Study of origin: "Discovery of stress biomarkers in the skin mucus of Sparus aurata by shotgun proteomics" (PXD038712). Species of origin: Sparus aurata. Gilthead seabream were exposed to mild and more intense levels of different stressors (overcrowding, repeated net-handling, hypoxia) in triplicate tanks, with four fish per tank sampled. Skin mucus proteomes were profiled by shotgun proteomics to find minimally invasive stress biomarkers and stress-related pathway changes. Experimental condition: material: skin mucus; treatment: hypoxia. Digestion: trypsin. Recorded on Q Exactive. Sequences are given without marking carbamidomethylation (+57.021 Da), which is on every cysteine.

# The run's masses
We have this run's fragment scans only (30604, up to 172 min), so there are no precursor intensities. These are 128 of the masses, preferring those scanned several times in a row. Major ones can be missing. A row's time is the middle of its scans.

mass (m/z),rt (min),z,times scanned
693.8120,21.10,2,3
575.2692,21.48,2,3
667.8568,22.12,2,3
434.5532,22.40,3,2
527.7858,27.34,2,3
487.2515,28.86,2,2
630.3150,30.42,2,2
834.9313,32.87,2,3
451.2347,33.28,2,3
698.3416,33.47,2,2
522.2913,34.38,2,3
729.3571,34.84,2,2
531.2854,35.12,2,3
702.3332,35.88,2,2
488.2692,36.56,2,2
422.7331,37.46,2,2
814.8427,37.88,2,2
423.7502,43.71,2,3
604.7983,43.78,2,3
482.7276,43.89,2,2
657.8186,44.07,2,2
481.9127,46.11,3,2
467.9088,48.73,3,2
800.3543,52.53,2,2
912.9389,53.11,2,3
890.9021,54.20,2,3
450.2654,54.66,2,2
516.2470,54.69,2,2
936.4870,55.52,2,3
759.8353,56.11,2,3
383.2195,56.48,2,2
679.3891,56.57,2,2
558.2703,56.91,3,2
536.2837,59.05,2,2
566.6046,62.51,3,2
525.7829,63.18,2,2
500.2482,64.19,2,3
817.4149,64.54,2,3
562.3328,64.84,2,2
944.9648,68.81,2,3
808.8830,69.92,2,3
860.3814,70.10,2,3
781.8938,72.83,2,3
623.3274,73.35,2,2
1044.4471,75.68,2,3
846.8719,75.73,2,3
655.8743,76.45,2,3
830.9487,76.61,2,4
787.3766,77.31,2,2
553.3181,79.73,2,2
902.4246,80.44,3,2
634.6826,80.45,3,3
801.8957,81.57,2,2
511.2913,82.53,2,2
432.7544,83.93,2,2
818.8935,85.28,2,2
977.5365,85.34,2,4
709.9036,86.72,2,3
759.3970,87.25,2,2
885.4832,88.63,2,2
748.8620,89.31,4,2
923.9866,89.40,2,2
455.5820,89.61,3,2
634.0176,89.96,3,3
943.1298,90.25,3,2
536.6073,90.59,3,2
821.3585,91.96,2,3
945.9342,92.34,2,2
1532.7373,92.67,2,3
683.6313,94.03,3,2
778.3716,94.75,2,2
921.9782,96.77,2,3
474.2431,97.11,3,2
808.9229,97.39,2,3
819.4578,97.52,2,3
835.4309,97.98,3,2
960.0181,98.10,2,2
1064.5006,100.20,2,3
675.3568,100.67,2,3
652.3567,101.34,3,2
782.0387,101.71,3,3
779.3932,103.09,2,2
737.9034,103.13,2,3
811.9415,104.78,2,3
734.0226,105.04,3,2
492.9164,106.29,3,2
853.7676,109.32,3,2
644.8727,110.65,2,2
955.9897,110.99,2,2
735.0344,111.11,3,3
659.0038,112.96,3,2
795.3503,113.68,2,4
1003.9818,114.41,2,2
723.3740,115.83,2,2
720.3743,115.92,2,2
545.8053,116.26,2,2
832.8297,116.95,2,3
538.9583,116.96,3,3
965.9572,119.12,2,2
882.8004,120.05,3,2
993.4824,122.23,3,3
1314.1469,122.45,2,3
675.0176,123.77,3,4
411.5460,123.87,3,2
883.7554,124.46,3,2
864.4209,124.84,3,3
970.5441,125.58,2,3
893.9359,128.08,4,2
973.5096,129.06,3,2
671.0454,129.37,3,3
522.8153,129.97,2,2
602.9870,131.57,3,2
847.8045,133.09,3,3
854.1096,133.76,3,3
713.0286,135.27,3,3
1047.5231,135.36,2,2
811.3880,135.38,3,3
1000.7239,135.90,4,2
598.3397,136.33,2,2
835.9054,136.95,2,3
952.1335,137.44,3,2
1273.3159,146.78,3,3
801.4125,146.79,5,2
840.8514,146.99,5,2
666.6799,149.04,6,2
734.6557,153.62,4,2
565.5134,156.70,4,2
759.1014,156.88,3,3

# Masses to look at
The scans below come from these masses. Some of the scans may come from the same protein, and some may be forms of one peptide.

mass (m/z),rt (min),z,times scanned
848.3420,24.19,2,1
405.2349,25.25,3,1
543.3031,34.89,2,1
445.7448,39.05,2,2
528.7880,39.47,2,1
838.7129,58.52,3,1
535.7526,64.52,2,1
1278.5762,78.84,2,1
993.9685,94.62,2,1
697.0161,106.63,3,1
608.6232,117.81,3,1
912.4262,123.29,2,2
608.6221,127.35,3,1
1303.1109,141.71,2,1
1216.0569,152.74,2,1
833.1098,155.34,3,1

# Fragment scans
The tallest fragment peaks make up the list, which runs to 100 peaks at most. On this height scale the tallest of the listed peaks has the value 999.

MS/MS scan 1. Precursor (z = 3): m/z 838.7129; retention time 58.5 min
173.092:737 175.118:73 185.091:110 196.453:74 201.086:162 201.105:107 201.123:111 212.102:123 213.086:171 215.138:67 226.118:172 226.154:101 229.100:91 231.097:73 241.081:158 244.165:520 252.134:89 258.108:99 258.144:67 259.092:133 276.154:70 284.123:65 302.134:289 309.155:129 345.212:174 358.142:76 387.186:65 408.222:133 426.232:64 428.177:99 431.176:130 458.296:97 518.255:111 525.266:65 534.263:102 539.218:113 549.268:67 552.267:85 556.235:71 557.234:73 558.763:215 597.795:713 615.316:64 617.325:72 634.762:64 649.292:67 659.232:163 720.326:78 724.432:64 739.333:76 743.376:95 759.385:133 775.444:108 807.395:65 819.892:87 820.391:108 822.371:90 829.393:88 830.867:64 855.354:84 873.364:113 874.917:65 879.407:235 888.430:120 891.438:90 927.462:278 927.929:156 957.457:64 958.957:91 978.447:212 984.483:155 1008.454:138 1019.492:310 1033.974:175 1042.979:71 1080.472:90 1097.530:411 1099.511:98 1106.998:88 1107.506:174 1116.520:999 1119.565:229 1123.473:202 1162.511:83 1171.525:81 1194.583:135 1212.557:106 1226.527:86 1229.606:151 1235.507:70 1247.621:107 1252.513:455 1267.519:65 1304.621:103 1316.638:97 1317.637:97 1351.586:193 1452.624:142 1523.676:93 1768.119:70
Matches:
#1 TAEEQTSEGQHSIPMEGEDITPK, probability 0.99
From: peptidylprolyl isomerase (FKBP4, A0A671VQE1)
Peak assignments:
mz,ion
244.165,y2
345.212,y3
458.296,y4
759.385,y7
888.430,y8
1116.520,y10
558.763,y10^2
1229.606,y11
1316.638,y12
819.892,y15^2
927.929,y17^2
978.447,y18^2
1106.998,y20^2
1171.525,y21^2
173.092,b2
302.134,b3
431.176,b4
226.154,y2-H2O
1033.974,y19-NH3^2
1162.511,y21-H2O^2
284.123,b3-H2O
1267.519,b12-H2O
739.333,b14-H2O^2
358.142,internal PME
659.232,internal PMEGED
820.391,y15^2 M+1
1107.506,y20^2 M+1
1317.637,y12 M+1
Another precursor seems to contribute: GPATVEDEPTEFEEK, charge 2, m/z 839.38; its peaks: b3 226.118, y2 276.154, b5 426.232, y4 552.267, y7 879.407, y8 1008.454, y9 1123.473, y10 1252.513, y11 1351.586, y12 1452.624, y13 1523.676

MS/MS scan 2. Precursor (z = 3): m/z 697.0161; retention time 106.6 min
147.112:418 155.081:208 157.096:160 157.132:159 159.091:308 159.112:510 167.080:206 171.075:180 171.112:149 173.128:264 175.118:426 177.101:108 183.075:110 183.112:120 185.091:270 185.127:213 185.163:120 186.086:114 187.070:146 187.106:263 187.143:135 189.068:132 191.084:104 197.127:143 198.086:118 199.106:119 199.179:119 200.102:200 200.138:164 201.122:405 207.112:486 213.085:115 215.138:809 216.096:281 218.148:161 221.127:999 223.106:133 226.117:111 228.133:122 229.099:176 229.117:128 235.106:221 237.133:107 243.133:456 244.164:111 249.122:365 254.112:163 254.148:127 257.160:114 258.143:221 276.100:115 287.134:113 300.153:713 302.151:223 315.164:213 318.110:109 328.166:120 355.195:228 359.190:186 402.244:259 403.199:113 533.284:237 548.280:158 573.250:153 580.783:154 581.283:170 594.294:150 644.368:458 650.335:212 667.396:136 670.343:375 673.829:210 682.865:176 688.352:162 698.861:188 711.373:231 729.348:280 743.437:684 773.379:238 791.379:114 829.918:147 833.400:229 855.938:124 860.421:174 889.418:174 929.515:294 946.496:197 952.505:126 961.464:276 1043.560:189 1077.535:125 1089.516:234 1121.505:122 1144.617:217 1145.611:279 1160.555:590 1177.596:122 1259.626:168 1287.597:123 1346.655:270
Matches:
#1 LEGMLAQSVAQQYHMAGVR, probability 0.99
From: Methylosome subunit pICln (CLNS1A, A0A671UA57)
Peak assignments:
mz,ion
175.118,y1
402.244,y4
533.284,y5
670.343,y6
833.400,y7
961.464,y8
1089.516,y9
1160.555,y10
580.783,y10^2
1259.626,y11
1346.655,y12
673.829,y12^2
773.379,y14^2
829.918,y15^2
243.133,b2
300.153,b3
257.160,y2-NH3
729.348,y13-NH3^2
215.138,a2
228.133,internal AGV
258.143,internal SVA
287.134,internal AQS
302.151,internal GML
315.164,internal QSV
318.110,internal EGM
581.283,y10^2 M+1

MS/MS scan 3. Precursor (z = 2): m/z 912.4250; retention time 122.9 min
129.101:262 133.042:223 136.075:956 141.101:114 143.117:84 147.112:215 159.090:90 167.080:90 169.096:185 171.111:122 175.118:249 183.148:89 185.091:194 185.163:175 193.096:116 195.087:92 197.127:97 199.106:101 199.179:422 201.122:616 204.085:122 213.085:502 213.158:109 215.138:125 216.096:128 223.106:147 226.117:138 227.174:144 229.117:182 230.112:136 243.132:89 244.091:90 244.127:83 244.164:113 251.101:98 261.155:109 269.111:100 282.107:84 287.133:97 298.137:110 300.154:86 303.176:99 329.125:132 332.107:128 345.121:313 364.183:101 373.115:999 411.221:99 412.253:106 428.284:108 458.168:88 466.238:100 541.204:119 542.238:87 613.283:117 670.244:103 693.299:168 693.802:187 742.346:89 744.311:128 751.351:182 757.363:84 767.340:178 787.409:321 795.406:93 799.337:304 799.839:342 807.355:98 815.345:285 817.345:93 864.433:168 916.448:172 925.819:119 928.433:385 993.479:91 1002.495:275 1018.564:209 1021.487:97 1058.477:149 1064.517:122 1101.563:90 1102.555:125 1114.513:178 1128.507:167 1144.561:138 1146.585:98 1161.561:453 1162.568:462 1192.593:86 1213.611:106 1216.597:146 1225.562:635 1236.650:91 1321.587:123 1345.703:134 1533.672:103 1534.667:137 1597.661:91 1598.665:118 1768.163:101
Matches:
#1 LIPDCPAELAMM(+15.99)YQR, probability 0.55
#2 LIPDCPAELAM(+15.99)MYQR, probability 0.40
From: Glutathione S-transferase rho (LOC115579343, A0A671U158)
Peak assignments, taking the likeliest candidate:
mz,ion
175.118,y1
303.176,y2
466.238,y3
744.311,y5
815.345,y6
928.433,y7
1128.507,y9
1225.562,y10
693.299,y11^2
1597.661,y13
799.337,y13^2
227.174,b2
751.351,y6-CH4SO
864.433,y7-CH4SO
993.479,y8-CH4SO
1064.517,y9-CH4SO
1161.561,y10-CH4SO
1321.587,y11-CH4SO
1533.672,y13-CH4SO
767.340,y13-CH4SO^2
199.179,a2
298.137,internal PAE
329.125,internal CPA
373.115,internal PDC
411.221,internal PAEL
458.168,internal CPAE
541.204,internal PDCPA
670.244,internal PDCPAE
133.042,imm C(cam)
136.075,imm Y
693.802,y11^2 M+1
799.839,y13^2 M+1
1162.568,y10-CH4SO M+1
1534.667,y13-CH4SO M+1
1598.665,y13 M+1

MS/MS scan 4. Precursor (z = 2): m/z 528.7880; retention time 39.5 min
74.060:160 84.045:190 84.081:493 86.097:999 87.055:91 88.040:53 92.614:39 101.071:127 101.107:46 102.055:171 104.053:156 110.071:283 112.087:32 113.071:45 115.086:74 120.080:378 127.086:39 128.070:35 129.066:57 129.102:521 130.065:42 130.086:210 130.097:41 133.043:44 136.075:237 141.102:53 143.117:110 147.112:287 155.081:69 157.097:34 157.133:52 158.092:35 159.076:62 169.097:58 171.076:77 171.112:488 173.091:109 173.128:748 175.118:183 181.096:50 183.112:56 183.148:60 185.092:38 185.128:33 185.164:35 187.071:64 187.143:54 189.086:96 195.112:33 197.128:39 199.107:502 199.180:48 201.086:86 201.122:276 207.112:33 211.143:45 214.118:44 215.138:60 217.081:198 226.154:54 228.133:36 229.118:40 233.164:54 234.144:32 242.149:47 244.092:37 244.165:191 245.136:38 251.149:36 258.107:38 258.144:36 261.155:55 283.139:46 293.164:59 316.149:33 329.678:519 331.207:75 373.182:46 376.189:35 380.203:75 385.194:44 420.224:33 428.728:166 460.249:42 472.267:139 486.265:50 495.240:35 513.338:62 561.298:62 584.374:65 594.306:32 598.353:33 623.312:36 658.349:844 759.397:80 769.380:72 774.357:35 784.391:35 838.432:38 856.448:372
Matches:
#1 SLPTPTEGVR, probability 0.99
From: Methylosome subunit pICln (CLNS1A, A0A671UA57)
Peak assignments:
mz,ion
175.118,y1
331.207,y3
460.249,y4
561.298,y5
658.349,y6
329.678,y6^2
759.397,y7
380.203,y7^2
856.448,y8
428.728,y8^2
201.122,b2
158.092,y1-NH3
838.432,y8-H2O
183.112,b2-H2O
173.128,a2
74.060,imm T
84.045,imm E-H2O
86.097,imm L/I
102.055,imm E
112.087,imm R-NH3

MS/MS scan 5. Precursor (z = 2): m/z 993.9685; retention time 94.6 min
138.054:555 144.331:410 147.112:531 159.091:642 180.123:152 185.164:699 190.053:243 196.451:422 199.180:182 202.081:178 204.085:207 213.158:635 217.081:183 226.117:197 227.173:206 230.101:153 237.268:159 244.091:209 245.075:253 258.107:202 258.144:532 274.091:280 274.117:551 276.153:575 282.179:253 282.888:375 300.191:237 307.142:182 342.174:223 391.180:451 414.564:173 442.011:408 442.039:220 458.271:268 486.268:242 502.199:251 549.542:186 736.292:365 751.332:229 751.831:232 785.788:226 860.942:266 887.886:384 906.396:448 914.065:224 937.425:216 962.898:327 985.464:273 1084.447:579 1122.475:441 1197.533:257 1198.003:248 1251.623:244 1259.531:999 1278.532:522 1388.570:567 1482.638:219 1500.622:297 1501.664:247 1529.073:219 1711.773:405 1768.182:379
Matches:
#1 IVSWLEHESGLSEEDEK, probability 0.99
From: peptidylprolyl isomerase (FKBP4, A0A671VQE1)
Peak assignments:
mz,ion
147.112,y1
276.153,y2
391.180,y3
736.292,y6
906.396,y8
1122.475,y10
1259.531,y11
1388.570,y12
1501.664,y13
751.332,y13^2
887.886,y15^2
937.425,y16^2
213.158,b2
300.191,b3
486.268,b4
1251.623,b11
1711.773,b15
258.144,y2-H2O
282.179,b3-H2O
185.164,a2
458.271,a4
217.081,internal ES
245.075,internal ED
274.117,internal SW
159.091,imm W
751.831,y13^2 M+1

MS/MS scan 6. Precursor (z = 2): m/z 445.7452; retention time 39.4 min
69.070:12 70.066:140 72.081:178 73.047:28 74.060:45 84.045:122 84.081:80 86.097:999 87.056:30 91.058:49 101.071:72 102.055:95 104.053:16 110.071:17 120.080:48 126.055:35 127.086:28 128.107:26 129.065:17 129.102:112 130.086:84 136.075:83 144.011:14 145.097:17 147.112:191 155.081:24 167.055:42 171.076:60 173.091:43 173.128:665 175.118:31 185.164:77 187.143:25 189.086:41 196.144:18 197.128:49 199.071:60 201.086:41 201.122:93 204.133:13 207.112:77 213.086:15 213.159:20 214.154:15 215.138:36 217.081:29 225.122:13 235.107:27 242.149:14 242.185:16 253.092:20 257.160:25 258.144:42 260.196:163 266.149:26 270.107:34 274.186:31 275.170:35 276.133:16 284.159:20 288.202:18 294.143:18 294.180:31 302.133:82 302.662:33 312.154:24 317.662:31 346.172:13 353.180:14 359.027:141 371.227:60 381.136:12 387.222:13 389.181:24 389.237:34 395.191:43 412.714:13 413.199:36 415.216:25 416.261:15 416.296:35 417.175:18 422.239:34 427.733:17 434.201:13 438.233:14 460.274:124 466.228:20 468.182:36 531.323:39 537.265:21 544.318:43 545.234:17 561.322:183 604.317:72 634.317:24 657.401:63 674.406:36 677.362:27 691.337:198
Matches:
#1 ESLTAEIK, probability 0.99
From: Glutathione S-transferase rho (LOC115579343, A0A671U158)
Peak assignments:
mz,ion
147.112,y1
260.196,y2
389.237,y3
460.274,y4
561.322,y5
674.406,y6
217.081,b2
129.102,y1-H2O
130.086,y1-NH3
242.185,y2-H2O
371.227,y3-H2O
199.071,b2-H2O
312.154,b3-H2O
413.199,b4-H2O
102.055,a1
189.086,a2
302.133,internal TAE
415.216,internal LTAE
74.060,imm T
84.045,imm E-H2O
84.081,imm K-NH3
86.097,imm L/I

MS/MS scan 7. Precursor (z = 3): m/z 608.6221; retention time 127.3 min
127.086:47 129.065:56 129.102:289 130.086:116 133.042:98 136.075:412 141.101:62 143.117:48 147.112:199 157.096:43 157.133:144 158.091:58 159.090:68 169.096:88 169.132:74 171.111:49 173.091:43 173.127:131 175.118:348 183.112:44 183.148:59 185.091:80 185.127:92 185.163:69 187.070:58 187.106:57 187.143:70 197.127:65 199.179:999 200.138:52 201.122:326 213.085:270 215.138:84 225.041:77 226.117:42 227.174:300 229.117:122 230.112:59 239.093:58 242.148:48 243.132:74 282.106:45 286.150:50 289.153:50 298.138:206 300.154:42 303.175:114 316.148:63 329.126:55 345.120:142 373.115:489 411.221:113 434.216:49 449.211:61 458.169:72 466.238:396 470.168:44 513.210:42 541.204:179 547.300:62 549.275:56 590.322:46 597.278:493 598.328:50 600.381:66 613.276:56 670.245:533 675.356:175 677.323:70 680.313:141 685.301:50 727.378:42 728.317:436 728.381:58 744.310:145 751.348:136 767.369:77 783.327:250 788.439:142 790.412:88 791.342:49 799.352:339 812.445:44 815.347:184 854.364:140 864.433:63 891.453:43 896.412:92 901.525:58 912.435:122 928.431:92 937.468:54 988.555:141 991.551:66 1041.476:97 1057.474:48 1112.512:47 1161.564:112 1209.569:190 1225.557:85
Matches:
#1 LIPDCPAELAM(+15.99)MYQR, probability 0.95
From: Glutathione S-transferase rho (LOC115579343, A0A671U158)
Peak assignments:
mz,ion
175.118,y1
303.175,y2
466.238,y3
597.278,y4
744.310,y5
815.347,y6
928.431,y7
1057.474,y8
1225.557,y10
227.174,b2
767.369,b7
896.412,b8
158.091,y1-NH3
286.150,y2-NH3
449.211,y3-NH3
680.313,y5-CH4SO
751.348,y6-CH4SO
864.433,y7-CH4SO
1161.564,y10-CH4SO
199.179,a2
298.138,internal PAE
329.126,internal CPA
373.115,internal PDC
411.221,internal PAEL
458.169,internal CPAE
470.168,internal PDCP
541.204,internal PDCPA
670.245,internal PDCPAE
133.042,imm C(cam)
136.075,imm Y
Another precursor seems to contribute: DLSLLQIQMR, charge 2, m/z 608.84; its peaks: b2 229.117, b3 316.148, y3 434.216, y4 547.300, y5 675.356, y6 788.439, y7 901.525, y8 988.555

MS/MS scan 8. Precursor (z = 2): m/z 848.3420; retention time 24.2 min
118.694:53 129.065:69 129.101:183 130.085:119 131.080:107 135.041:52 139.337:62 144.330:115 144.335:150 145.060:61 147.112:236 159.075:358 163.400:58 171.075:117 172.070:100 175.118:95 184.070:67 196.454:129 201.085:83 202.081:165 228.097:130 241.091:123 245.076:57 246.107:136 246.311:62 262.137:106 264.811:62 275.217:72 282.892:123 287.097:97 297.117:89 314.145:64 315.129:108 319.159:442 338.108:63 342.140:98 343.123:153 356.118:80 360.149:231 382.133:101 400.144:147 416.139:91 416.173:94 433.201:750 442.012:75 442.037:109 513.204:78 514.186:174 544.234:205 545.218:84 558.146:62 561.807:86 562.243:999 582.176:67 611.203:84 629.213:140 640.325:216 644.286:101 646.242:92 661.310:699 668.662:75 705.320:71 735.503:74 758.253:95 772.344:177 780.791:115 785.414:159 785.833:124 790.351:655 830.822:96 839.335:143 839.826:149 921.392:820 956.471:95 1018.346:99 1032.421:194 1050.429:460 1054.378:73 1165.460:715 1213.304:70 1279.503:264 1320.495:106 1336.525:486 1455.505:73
Matches:
#1 TGSNGNDEMEVENGDK, probability 0.99
From: peptidylprolyl isomerase (FKBP4, A0A671VQE1)
Peak assignments:
mz,ion
147.112,y1
262.137,y2
319.159,y3
433.201,y4
562.243,y5
661.310,y6
790.351,y7
921.392,y8
1050.429,y9
1165.460,y10
1279.503,y11
1336.525,y12
159.075,b2
246.107,b3
360.149,b4
646.242,b7
129.101,y1-H2O
130.085,y1-NH3
416.173,y4-NH3
544.234,y5-H2O
545.218,y5-NH3
644.286,y6-NH3
772.344,y7-H2O
1032.421,y9-H2O
228.097,b3-H2O
342.140,b4-H2O
343.123,b4-NH3
400.144,b5-NH3
513.204,b6-H2O
514.186,b6-NH3
629.213,b7-NH3
758.253,b8-NH3
131.080,a2
839.335,precursor-H2O^2
839.826,precursor-NH3^2
145.060,internal GS
172.070,internal NG
184.070,internal SN-H2O
202.081,internal SN
245.076,internal DE
287.097,internal GND
416.139,internal GNDE

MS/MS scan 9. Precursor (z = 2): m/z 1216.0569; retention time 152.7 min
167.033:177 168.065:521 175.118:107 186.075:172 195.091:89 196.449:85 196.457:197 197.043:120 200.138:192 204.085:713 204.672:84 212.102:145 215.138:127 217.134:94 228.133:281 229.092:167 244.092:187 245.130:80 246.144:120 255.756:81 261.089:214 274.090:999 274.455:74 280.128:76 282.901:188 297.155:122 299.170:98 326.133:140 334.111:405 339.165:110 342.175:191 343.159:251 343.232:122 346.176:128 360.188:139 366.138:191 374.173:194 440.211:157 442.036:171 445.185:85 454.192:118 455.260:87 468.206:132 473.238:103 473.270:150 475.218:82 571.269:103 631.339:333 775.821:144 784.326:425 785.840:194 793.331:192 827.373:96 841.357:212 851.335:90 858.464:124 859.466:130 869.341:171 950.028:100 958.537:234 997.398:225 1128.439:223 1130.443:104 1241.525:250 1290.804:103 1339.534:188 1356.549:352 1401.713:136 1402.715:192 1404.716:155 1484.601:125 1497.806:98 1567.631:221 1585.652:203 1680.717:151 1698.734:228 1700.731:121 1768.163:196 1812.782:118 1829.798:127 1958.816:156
Matches:
#1 EENLDMHQMLDQTLMELNNL, probability 0.90
From: Tropomyosin 1 (TPM1, A0A671XSG1)
Peak assignments:
mz,ion
246.144,y2
360.188,y3
473.270,y4
869.341,b7
997.398,b8
1128.439,b9
1241.525,b10
1356.549,b11
1484.601,b12
1585.652,b13
793.331,b13^2
1698.734,b14
1958.816,b16
228.133,y2-H2O
342.175,y3-H2O
343.159,y3-NH3
455.260,y4-H2O
468.206,b4-H2O
851.335,b7-H2O
1339.534,b11-NH3
1567.631,b13-H2O
784.326,b13-H2O^2
1680.717,b14-H2O
841.357,b14-NH3^2
346.176,internal TLM
374.173,internal LME
475.218,internal TLME

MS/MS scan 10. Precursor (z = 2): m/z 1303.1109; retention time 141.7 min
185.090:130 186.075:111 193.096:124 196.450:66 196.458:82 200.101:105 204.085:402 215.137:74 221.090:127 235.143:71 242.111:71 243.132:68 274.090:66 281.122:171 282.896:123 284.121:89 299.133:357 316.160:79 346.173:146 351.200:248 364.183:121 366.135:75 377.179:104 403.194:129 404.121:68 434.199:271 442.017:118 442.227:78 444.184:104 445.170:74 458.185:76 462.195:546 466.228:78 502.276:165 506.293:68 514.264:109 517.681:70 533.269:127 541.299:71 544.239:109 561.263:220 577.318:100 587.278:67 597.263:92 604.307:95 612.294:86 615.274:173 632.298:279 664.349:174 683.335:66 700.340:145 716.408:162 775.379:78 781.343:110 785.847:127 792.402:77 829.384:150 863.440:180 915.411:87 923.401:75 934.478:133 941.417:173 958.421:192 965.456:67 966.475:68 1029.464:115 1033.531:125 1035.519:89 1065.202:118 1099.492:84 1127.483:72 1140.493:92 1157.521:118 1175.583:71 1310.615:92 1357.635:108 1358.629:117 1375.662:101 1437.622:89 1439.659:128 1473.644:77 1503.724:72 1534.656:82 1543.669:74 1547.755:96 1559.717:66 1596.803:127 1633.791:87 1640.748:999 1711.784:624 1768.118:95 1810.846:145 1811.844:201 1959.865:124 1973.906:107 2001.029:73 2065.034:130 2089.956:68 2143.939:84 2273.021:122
Matches:
#1 GYIPSNYVAPADSIQAEEWYFGK, probability 0.98
From: Tyrosine-protein kinase (yes1, A0A671V5B3)
Peak assignments:
mz,ion
351.200,y3
514.264,y4
700.340,y5
829.384,y6
958.421,y7
1029.464,y8
1157.521,y9
1357.635,y11
1640.748,y14
1711.784,y15
1810.846,y16
1973.906,y17
221.090,b2
632.298,b6
965.456,b9
1140.493,y9-NH3
316.160,b3-H2O
615.274,b6-NH3
1559.717,b15-NH3
193.096,a2
604.307,a6
281.122,internal PSN-H2O
284.121,internal PAD
299.133,internal PSN
377.179,internal NYV
442.227,internal IQAE
445.170,internal EEW
458.185,internal QAEE
462.195,internal PSNY
561.263,internal PSNYV
612.294,internal PADSIQ
1358.629,y11 M+1
1811.844,y16 M+1

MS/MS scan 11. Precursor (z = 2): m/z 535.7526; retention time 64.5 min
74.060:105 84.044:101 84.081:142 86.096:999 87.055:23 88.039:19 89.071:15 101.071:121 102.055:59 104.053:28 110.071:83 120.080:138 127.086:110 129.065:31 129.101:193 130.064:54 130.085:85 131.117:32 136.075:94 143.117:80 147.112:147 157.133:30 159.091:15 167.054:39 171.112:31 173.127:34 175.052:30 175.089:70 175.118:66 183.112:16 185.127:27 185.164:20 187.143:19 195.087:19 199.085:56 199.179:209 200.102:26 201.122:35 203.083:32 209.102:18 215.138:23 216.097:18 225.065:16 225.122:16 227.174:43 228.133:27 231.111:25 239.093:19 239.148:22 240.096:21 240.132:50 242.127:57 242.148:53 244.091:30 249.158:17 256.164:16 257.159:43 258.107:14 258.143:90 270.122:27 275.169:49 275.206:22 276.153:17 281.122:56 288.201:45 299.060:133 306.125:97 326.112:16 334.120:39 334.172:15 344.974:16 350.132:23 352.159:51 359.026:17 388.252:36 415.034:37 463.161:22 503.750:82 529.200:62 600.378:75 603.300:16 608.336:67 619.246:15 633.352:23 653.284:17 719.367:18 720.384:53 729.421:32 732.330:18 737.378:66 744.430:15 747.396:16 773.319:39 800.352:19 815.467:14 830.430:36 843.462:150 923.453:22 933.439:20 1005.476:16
Matches:
#1 M(+15.99)WEGYLQK, probability 0.99
From: a variant or close relative of Glutathione S-transferase rho (LOC115579343, A0A671U158)
Peak assignments:
mz,ion
147.112,y1
275.169,y2
388.252,y3
608.336,y5
737.378,y6
923.453,y7
334.120,b2
463.161,b3
129.101,y1-H2O
130.085,y1-NH3
257.159,y2-H2O
258.143,y2-NH3
719.367,y6-H2O
270.122,b2-CH4SO
619.246,b5-CH4SO
732.330,b6-CH4SO
306.125,a2
503.750,precursor-CH4SO^2
334.172,internal GYL
350.132,internal EGY
84.044,imm E-H2O
84.081,imm K-NH3
86.096,imm L/I
101.071,imm Q
102.055,imm E
104.053,imm M
136.075,imm Y
159.091,imm W

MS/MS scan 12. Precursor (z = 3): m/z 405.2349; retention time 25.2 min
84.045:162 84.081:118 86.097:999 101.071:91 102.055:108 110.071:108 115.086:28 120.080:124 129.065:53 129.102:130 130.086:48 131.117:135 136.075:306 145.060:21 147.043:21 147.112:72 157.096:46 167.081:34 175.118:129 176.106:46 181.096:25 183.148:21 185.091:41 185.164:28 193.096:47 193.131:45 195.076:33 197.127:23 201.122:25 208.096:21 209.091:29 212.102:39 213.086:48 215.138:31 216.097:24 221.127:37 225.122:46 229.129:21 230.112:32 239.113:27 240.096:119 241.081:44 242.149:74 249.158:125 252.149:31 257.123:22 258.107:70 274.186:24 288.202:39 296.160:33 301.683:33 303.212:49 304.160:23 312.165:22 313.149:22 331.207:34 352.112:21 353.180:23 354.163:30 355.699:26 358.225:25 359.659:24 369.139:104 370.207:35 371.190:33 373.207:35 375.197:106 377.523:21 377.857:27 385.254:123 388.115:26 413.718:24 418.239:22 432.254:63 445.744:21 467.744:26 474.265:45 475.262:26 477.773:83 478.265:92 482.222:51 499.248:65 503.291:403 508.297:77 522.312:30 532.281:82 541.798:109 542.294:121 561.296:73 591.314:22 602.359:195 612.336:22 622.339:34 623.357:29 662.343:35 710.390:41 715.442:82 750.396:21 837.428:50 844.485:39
Matches:
#1 LQQELVAERK, probability 0.99
From: Tropomyosin 1 (TPM1, A0A671XSG1)
Peak assignments:
mz,ion
147.112,y1
303.212,y2
432.254,y3
503.291,y4
252.149,y4^2
602.359,y5
301.683,y5^2
715.442,y6
358.225,y6^2
844.485,y7
242.149,b2
370.207,b3
499.248,b4
612.336,b5
129.102,y1-H2O
130.086,y1-NH3
477.773,y8-H2O^2
478.265,y8-NH3^2
541.798,y9-H2O^2
542.294,y9-NH3^2
225.122,b2-NH3
353.180,b3-NH3
482.222,b4-NH3
229.129,internal QQ-CO
230.112,internal QE-CO
240.096,internal QE-H2O
257.123,internal QQ
258.107,internal QE
371.190,internal QEL
84.045,imm E-H2O
84.081,imm K-NH3
86.097,imm L/I
101.071,imm Q
102.055,imm E
Another precursor seems to contribute: EEM(+15.99)PSTHPIR, charge 3, m/z 404.86; its peaks: y1 175.118, y2 288.202, y3 385.254, y4 522.312, y5 623.357, y6 710.390

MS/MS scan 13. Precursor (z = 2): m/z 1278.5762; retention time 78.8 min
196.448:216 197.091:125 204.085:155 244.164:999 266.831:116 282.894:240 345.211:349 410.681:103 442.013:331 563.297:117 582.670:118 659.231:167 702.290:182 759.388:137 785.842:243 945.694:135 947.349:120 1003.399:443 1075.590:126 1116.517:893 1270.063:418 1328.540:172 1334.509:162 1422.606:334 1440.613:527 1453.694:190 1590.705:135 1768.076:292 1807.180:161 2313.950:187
Compared with scan 1, the neutral mass is about 42.02 Da heavier. Recurring here: that scan's y2, y3, y7 and y10.
Matches:
#1 (+42.01)-TAEEQTSEGQHSIPMEGEDITPK, probability 0.90
From: peptidylprolyl isomerase (FKBP4, A0A671VQE1)
Peak assignments:
mz,ion
244.164,y2
345.211,y3
759.388,y7
1116.517,y10
1453.694,y13
702.290,b6
1440.613,b13
197.091,b2-H2O
1422.606,b13-H2O
1270.063,precursor-NH3^2
659.231,internal PMEGED

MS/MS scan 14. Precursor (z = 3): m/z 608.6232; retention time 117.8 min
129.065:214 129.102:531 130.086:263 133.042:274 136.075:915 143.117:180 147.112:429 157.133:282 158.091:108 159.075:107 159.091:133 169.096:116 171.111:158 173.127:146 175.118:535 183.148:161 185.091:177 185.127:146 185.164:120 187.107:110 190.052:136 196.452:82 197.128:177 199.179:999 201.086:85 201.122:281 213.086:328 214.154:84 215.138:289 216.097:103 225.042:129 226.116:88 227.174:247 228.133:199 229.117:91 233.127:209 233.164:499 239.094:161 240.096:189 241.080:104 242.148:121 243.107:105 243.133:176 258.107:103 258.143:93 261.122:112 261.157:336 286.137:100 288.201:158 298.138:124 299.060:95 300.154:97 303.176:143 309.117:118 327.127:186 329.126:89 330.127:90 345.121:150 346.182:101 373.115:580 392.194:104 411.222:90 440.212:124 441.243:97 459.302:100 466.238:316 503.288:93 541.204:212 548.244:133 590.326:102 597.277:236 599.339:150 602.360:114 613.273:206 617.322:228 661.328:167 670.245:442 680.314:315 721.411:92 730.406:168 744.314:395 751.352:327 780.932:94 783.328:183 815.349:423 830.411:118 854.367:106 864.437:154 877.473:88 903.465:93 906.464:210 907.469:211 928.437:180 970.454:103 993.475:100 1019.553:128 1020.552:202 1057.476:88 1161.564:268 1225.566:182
The same precursor as scan 7, but 10 min earlier. A modification may sit on another residue here, which would move the fragments between the two sites. Shared peaks include scan 7's y1, y2, y3, y5, y6, y7, y8 and y10.
Matches:
#1 LIPDCPAELAMM(+15.99)YQR, probability 0.65
#2 LIPDCPAELAM(+15.99)MYQR, probability 0.35
From: Glutathione S-transferase rho (LOC115579343, A0A671U158)
Peak assignments, taking the likeliest candidate:
mz,ion
175.118,y1
303.176,y2
466.238,y3
613.273,y4
744.314,y5
815.349,y6
928.437,y7
1057.476,y8
1225.566,y10
227.174,b2
158.091,y1-NH3
680.314,y5-CH4SO
751.352,y6-CH4SO
864.437,y7-CH4SO
993.475,y8-CH4SO
1161.564,y10-CH4SO
199.179,a2
298.138,internal PAE
329.126,internal CPA
373.115,internal PDC
411.222,internal PAEL
541.204,internal PDCPA
670.245,internal PDCPAE
133.042,imm C(cam)
136.075,imm Y

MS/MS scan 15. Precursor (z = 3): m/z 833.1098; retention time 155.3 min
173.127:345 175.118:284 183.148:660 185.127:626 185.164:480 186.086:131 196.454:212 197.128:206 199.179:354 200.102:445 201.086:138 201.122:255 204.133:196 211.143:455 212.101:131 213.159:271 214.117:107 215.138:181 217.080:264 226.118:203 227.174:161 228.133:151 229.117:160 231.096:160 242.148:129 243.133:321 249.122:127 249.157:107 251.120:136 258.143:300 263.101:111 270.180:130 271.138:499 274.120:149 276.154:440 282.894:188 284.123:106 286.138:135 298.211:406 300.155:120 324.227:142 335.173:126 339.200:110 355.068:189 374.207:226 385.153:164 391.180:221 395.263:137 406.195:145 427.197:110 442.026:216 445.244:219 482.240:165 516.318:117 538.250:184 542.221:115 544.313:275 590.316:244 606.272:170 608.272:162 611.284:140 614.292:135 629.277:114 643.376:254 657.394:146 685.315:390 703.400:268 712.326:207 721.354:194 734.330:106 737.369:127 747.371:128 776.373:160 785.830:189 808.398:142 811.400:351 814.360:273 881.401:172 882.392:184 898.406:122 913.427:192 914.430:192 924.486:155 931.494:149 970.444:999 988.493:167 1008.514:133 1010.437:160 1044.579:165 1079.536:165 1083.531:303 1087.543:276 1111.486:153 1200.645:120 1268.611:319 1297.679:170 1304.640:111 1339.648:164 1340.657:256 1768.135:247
Matches:
#1 LVPLYAVVSEEPIYIVTEFMGK, probability 0.90
From: Tyrosine-protein kinase (yes1, A0A671V5B3)
Peak assignments:
mz,ion
204.133,y2
335.173,y3
482.240,y4
611.284,y5
712.326,y6
811.400,y7
924.486,y8
1087.543,y9
213.159,b2
657.394,b6
1200.645,b11
185.164,a2
Another precursor seems to contribute: LAIIEYMPLLAGQLGVEFFDEK, charge 3, m/z 832.77; its peaks: b2 185.127, y2 276.154, b3 298.211, y3 391.180, y4 538.250, y5 685.315, b6 703.400, y6 814.360, y7 913.427, b8 931.494, y8 970.444, b9 1044.579, y9 1083.531, y11 1268.611, y12 1339.648

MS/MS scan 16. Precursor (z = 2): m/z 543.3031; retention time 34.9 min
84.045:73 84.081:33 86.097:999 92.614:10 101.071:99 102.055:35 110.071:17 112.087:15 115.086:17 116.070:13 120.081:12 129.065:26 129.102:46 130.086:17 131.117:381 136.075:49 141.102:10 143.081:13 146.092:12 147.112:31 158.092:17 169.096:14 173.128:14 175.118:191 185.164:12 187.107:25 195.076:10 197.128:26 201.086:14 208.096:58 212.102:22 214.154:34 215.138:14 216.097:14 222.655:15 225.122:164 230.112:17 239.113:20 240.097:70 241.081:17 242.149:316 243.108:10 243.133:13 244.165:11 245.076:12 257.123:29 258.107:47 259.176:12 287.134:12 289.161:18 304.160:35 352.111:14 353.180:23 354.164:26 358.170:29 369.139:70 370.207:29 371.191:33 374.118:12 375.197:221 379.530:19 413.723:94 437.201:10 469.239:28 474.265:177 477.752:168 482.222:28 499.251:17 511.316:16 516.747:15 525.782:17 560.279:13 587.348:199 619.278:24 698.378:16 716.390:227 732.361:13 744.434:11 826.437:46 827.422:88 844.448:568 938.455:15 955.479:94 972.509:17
Relative to scan 12, this peptide measures about 128.09 Da lighter. The peaks in common include that scan's b2, b3 and b4. Shifted by that mass: that scan's y2 to 175.118 (y1 here), y3 to 304.160 (y2 here), y4 to 375.197 (y3 here), y5 to 474.265 (y4 here), y6 to 587.348 (y5 here).
Matches:
#1 LQQELVAER, probability 0.98
From: Tropomyosin 1 (TPM1, A0A671XSG1)
Peak assignments:
mz,ion
175.118,y1
304.160,y2
375.197,y3
474.265,y4
587.348,y5
716.390,y6
844.448,y7
972.509,y8
242.149,b2
370.207,b3
499.251,b4
158.092,y1-NH3
287.134,y2-NH3
358.170,y3-NH3
698.378,y6-H2O
826.437,y7-H2O
827.422,y7-NH3
413.723,y7-H2O^2
955.479,y8-NH3
477.752,y8-H2O^2
225.122,b2-NH3
353.180,b3-NH3
482.222,b4-NH3
214.154,a2
201.086,internal AE
215.138,internal EL-CO
230.112,internal QE-CO
240.097,internal QE-H2O
243.133,internal EL
257.123,internal QQ
258.107,internal QE
371.191,internal QEL
84.045,imm E-H2O
86.097,imm L/I
101.071,imm Q
102.055,imm E
112.087,imm R-NH3

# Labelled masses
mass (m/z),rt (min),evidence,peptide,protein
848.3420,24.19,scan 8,TGSNGNDEMEVENGDK,FKBP4
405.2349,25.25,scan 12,LQQELVAERK,TPM1
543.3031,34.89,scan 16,LQQELVAER,TPM1
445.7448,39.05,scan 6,ESLTAEIK,Glutathione S-transferase rho (A0A671U158)
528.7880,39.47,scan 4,SLPTPTEGVR,CLNS1A
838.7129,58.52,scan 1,TAEEQTSEGQHSIPMEGEDITPK,FKBP4
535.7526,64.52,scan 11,M(+15.99)WEGYLQK,a variant or close relative of Glutathione S-transferase rho (A0A671U158)
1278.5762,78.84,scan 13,(+42.01)-TAEEQTSEGQHSIPMEGEDITPK,FKBP4
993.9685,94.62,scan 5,IVSWLEHESGLSEEDEK,FKBP4
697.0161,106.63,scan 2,LEGMLAQSVAQQYHMAGVR,CLNS1A
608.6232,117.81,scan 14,LIPDCPAELAMM(+15.99)YQR (site uncertain),Glutathione S-transferase rho (A0A671U158)
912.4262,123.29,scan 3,LIPDCPAELAMM(+15.99)YQR (site uncertain),Glutathione S-transferase rho (A0A671U158)
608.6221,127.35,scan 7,LIPDCPAELAM(+15.99)MYQR,Glutathione S-transferase rho (A0A671U158)
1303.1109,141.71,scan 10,GYIPSNYVAPADSIQAEEWYFGK,yes1
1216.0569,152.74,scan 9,EENLDMHQMLDQTLMELNNL,TPM1
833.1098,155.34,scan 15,LVPLYAVVSEEPIYIVTEFMGK,yes1

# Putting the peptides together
- Scans 1, 5, 8 and 13: 3 peptides of peptidylprolyl isomerase (FKBP4, A0A671VQE1). These scans cover residues 6-28, 296-312 and 432-447 of its 455 residues.
- Scans 2 and 4: 2 peptides of Methylosome subunit pICln (CLNS1A, A0A671UA57). These scans cover residues 6-15 and 200-218 of its 249 residues.
- Scans 3, 6, 7, 11 and 14: 3 peptides of Glutathione S-transferase rho (LOC115579343, A0A671U158) or of its close relatives.
- Scans 9, 12 and 16: 3 peptides of Tropomyosin 1 (TPM1, A0A671XSG1). These scans cover residues 31-40 and 229-248 of its 248 residues.
- Scans 10 and 15: 2 peptides of Tyrosine-protein kinase (yes1, A0A671V5B3). These scans cover residues 144-166 and 336-357 of its 547 residues.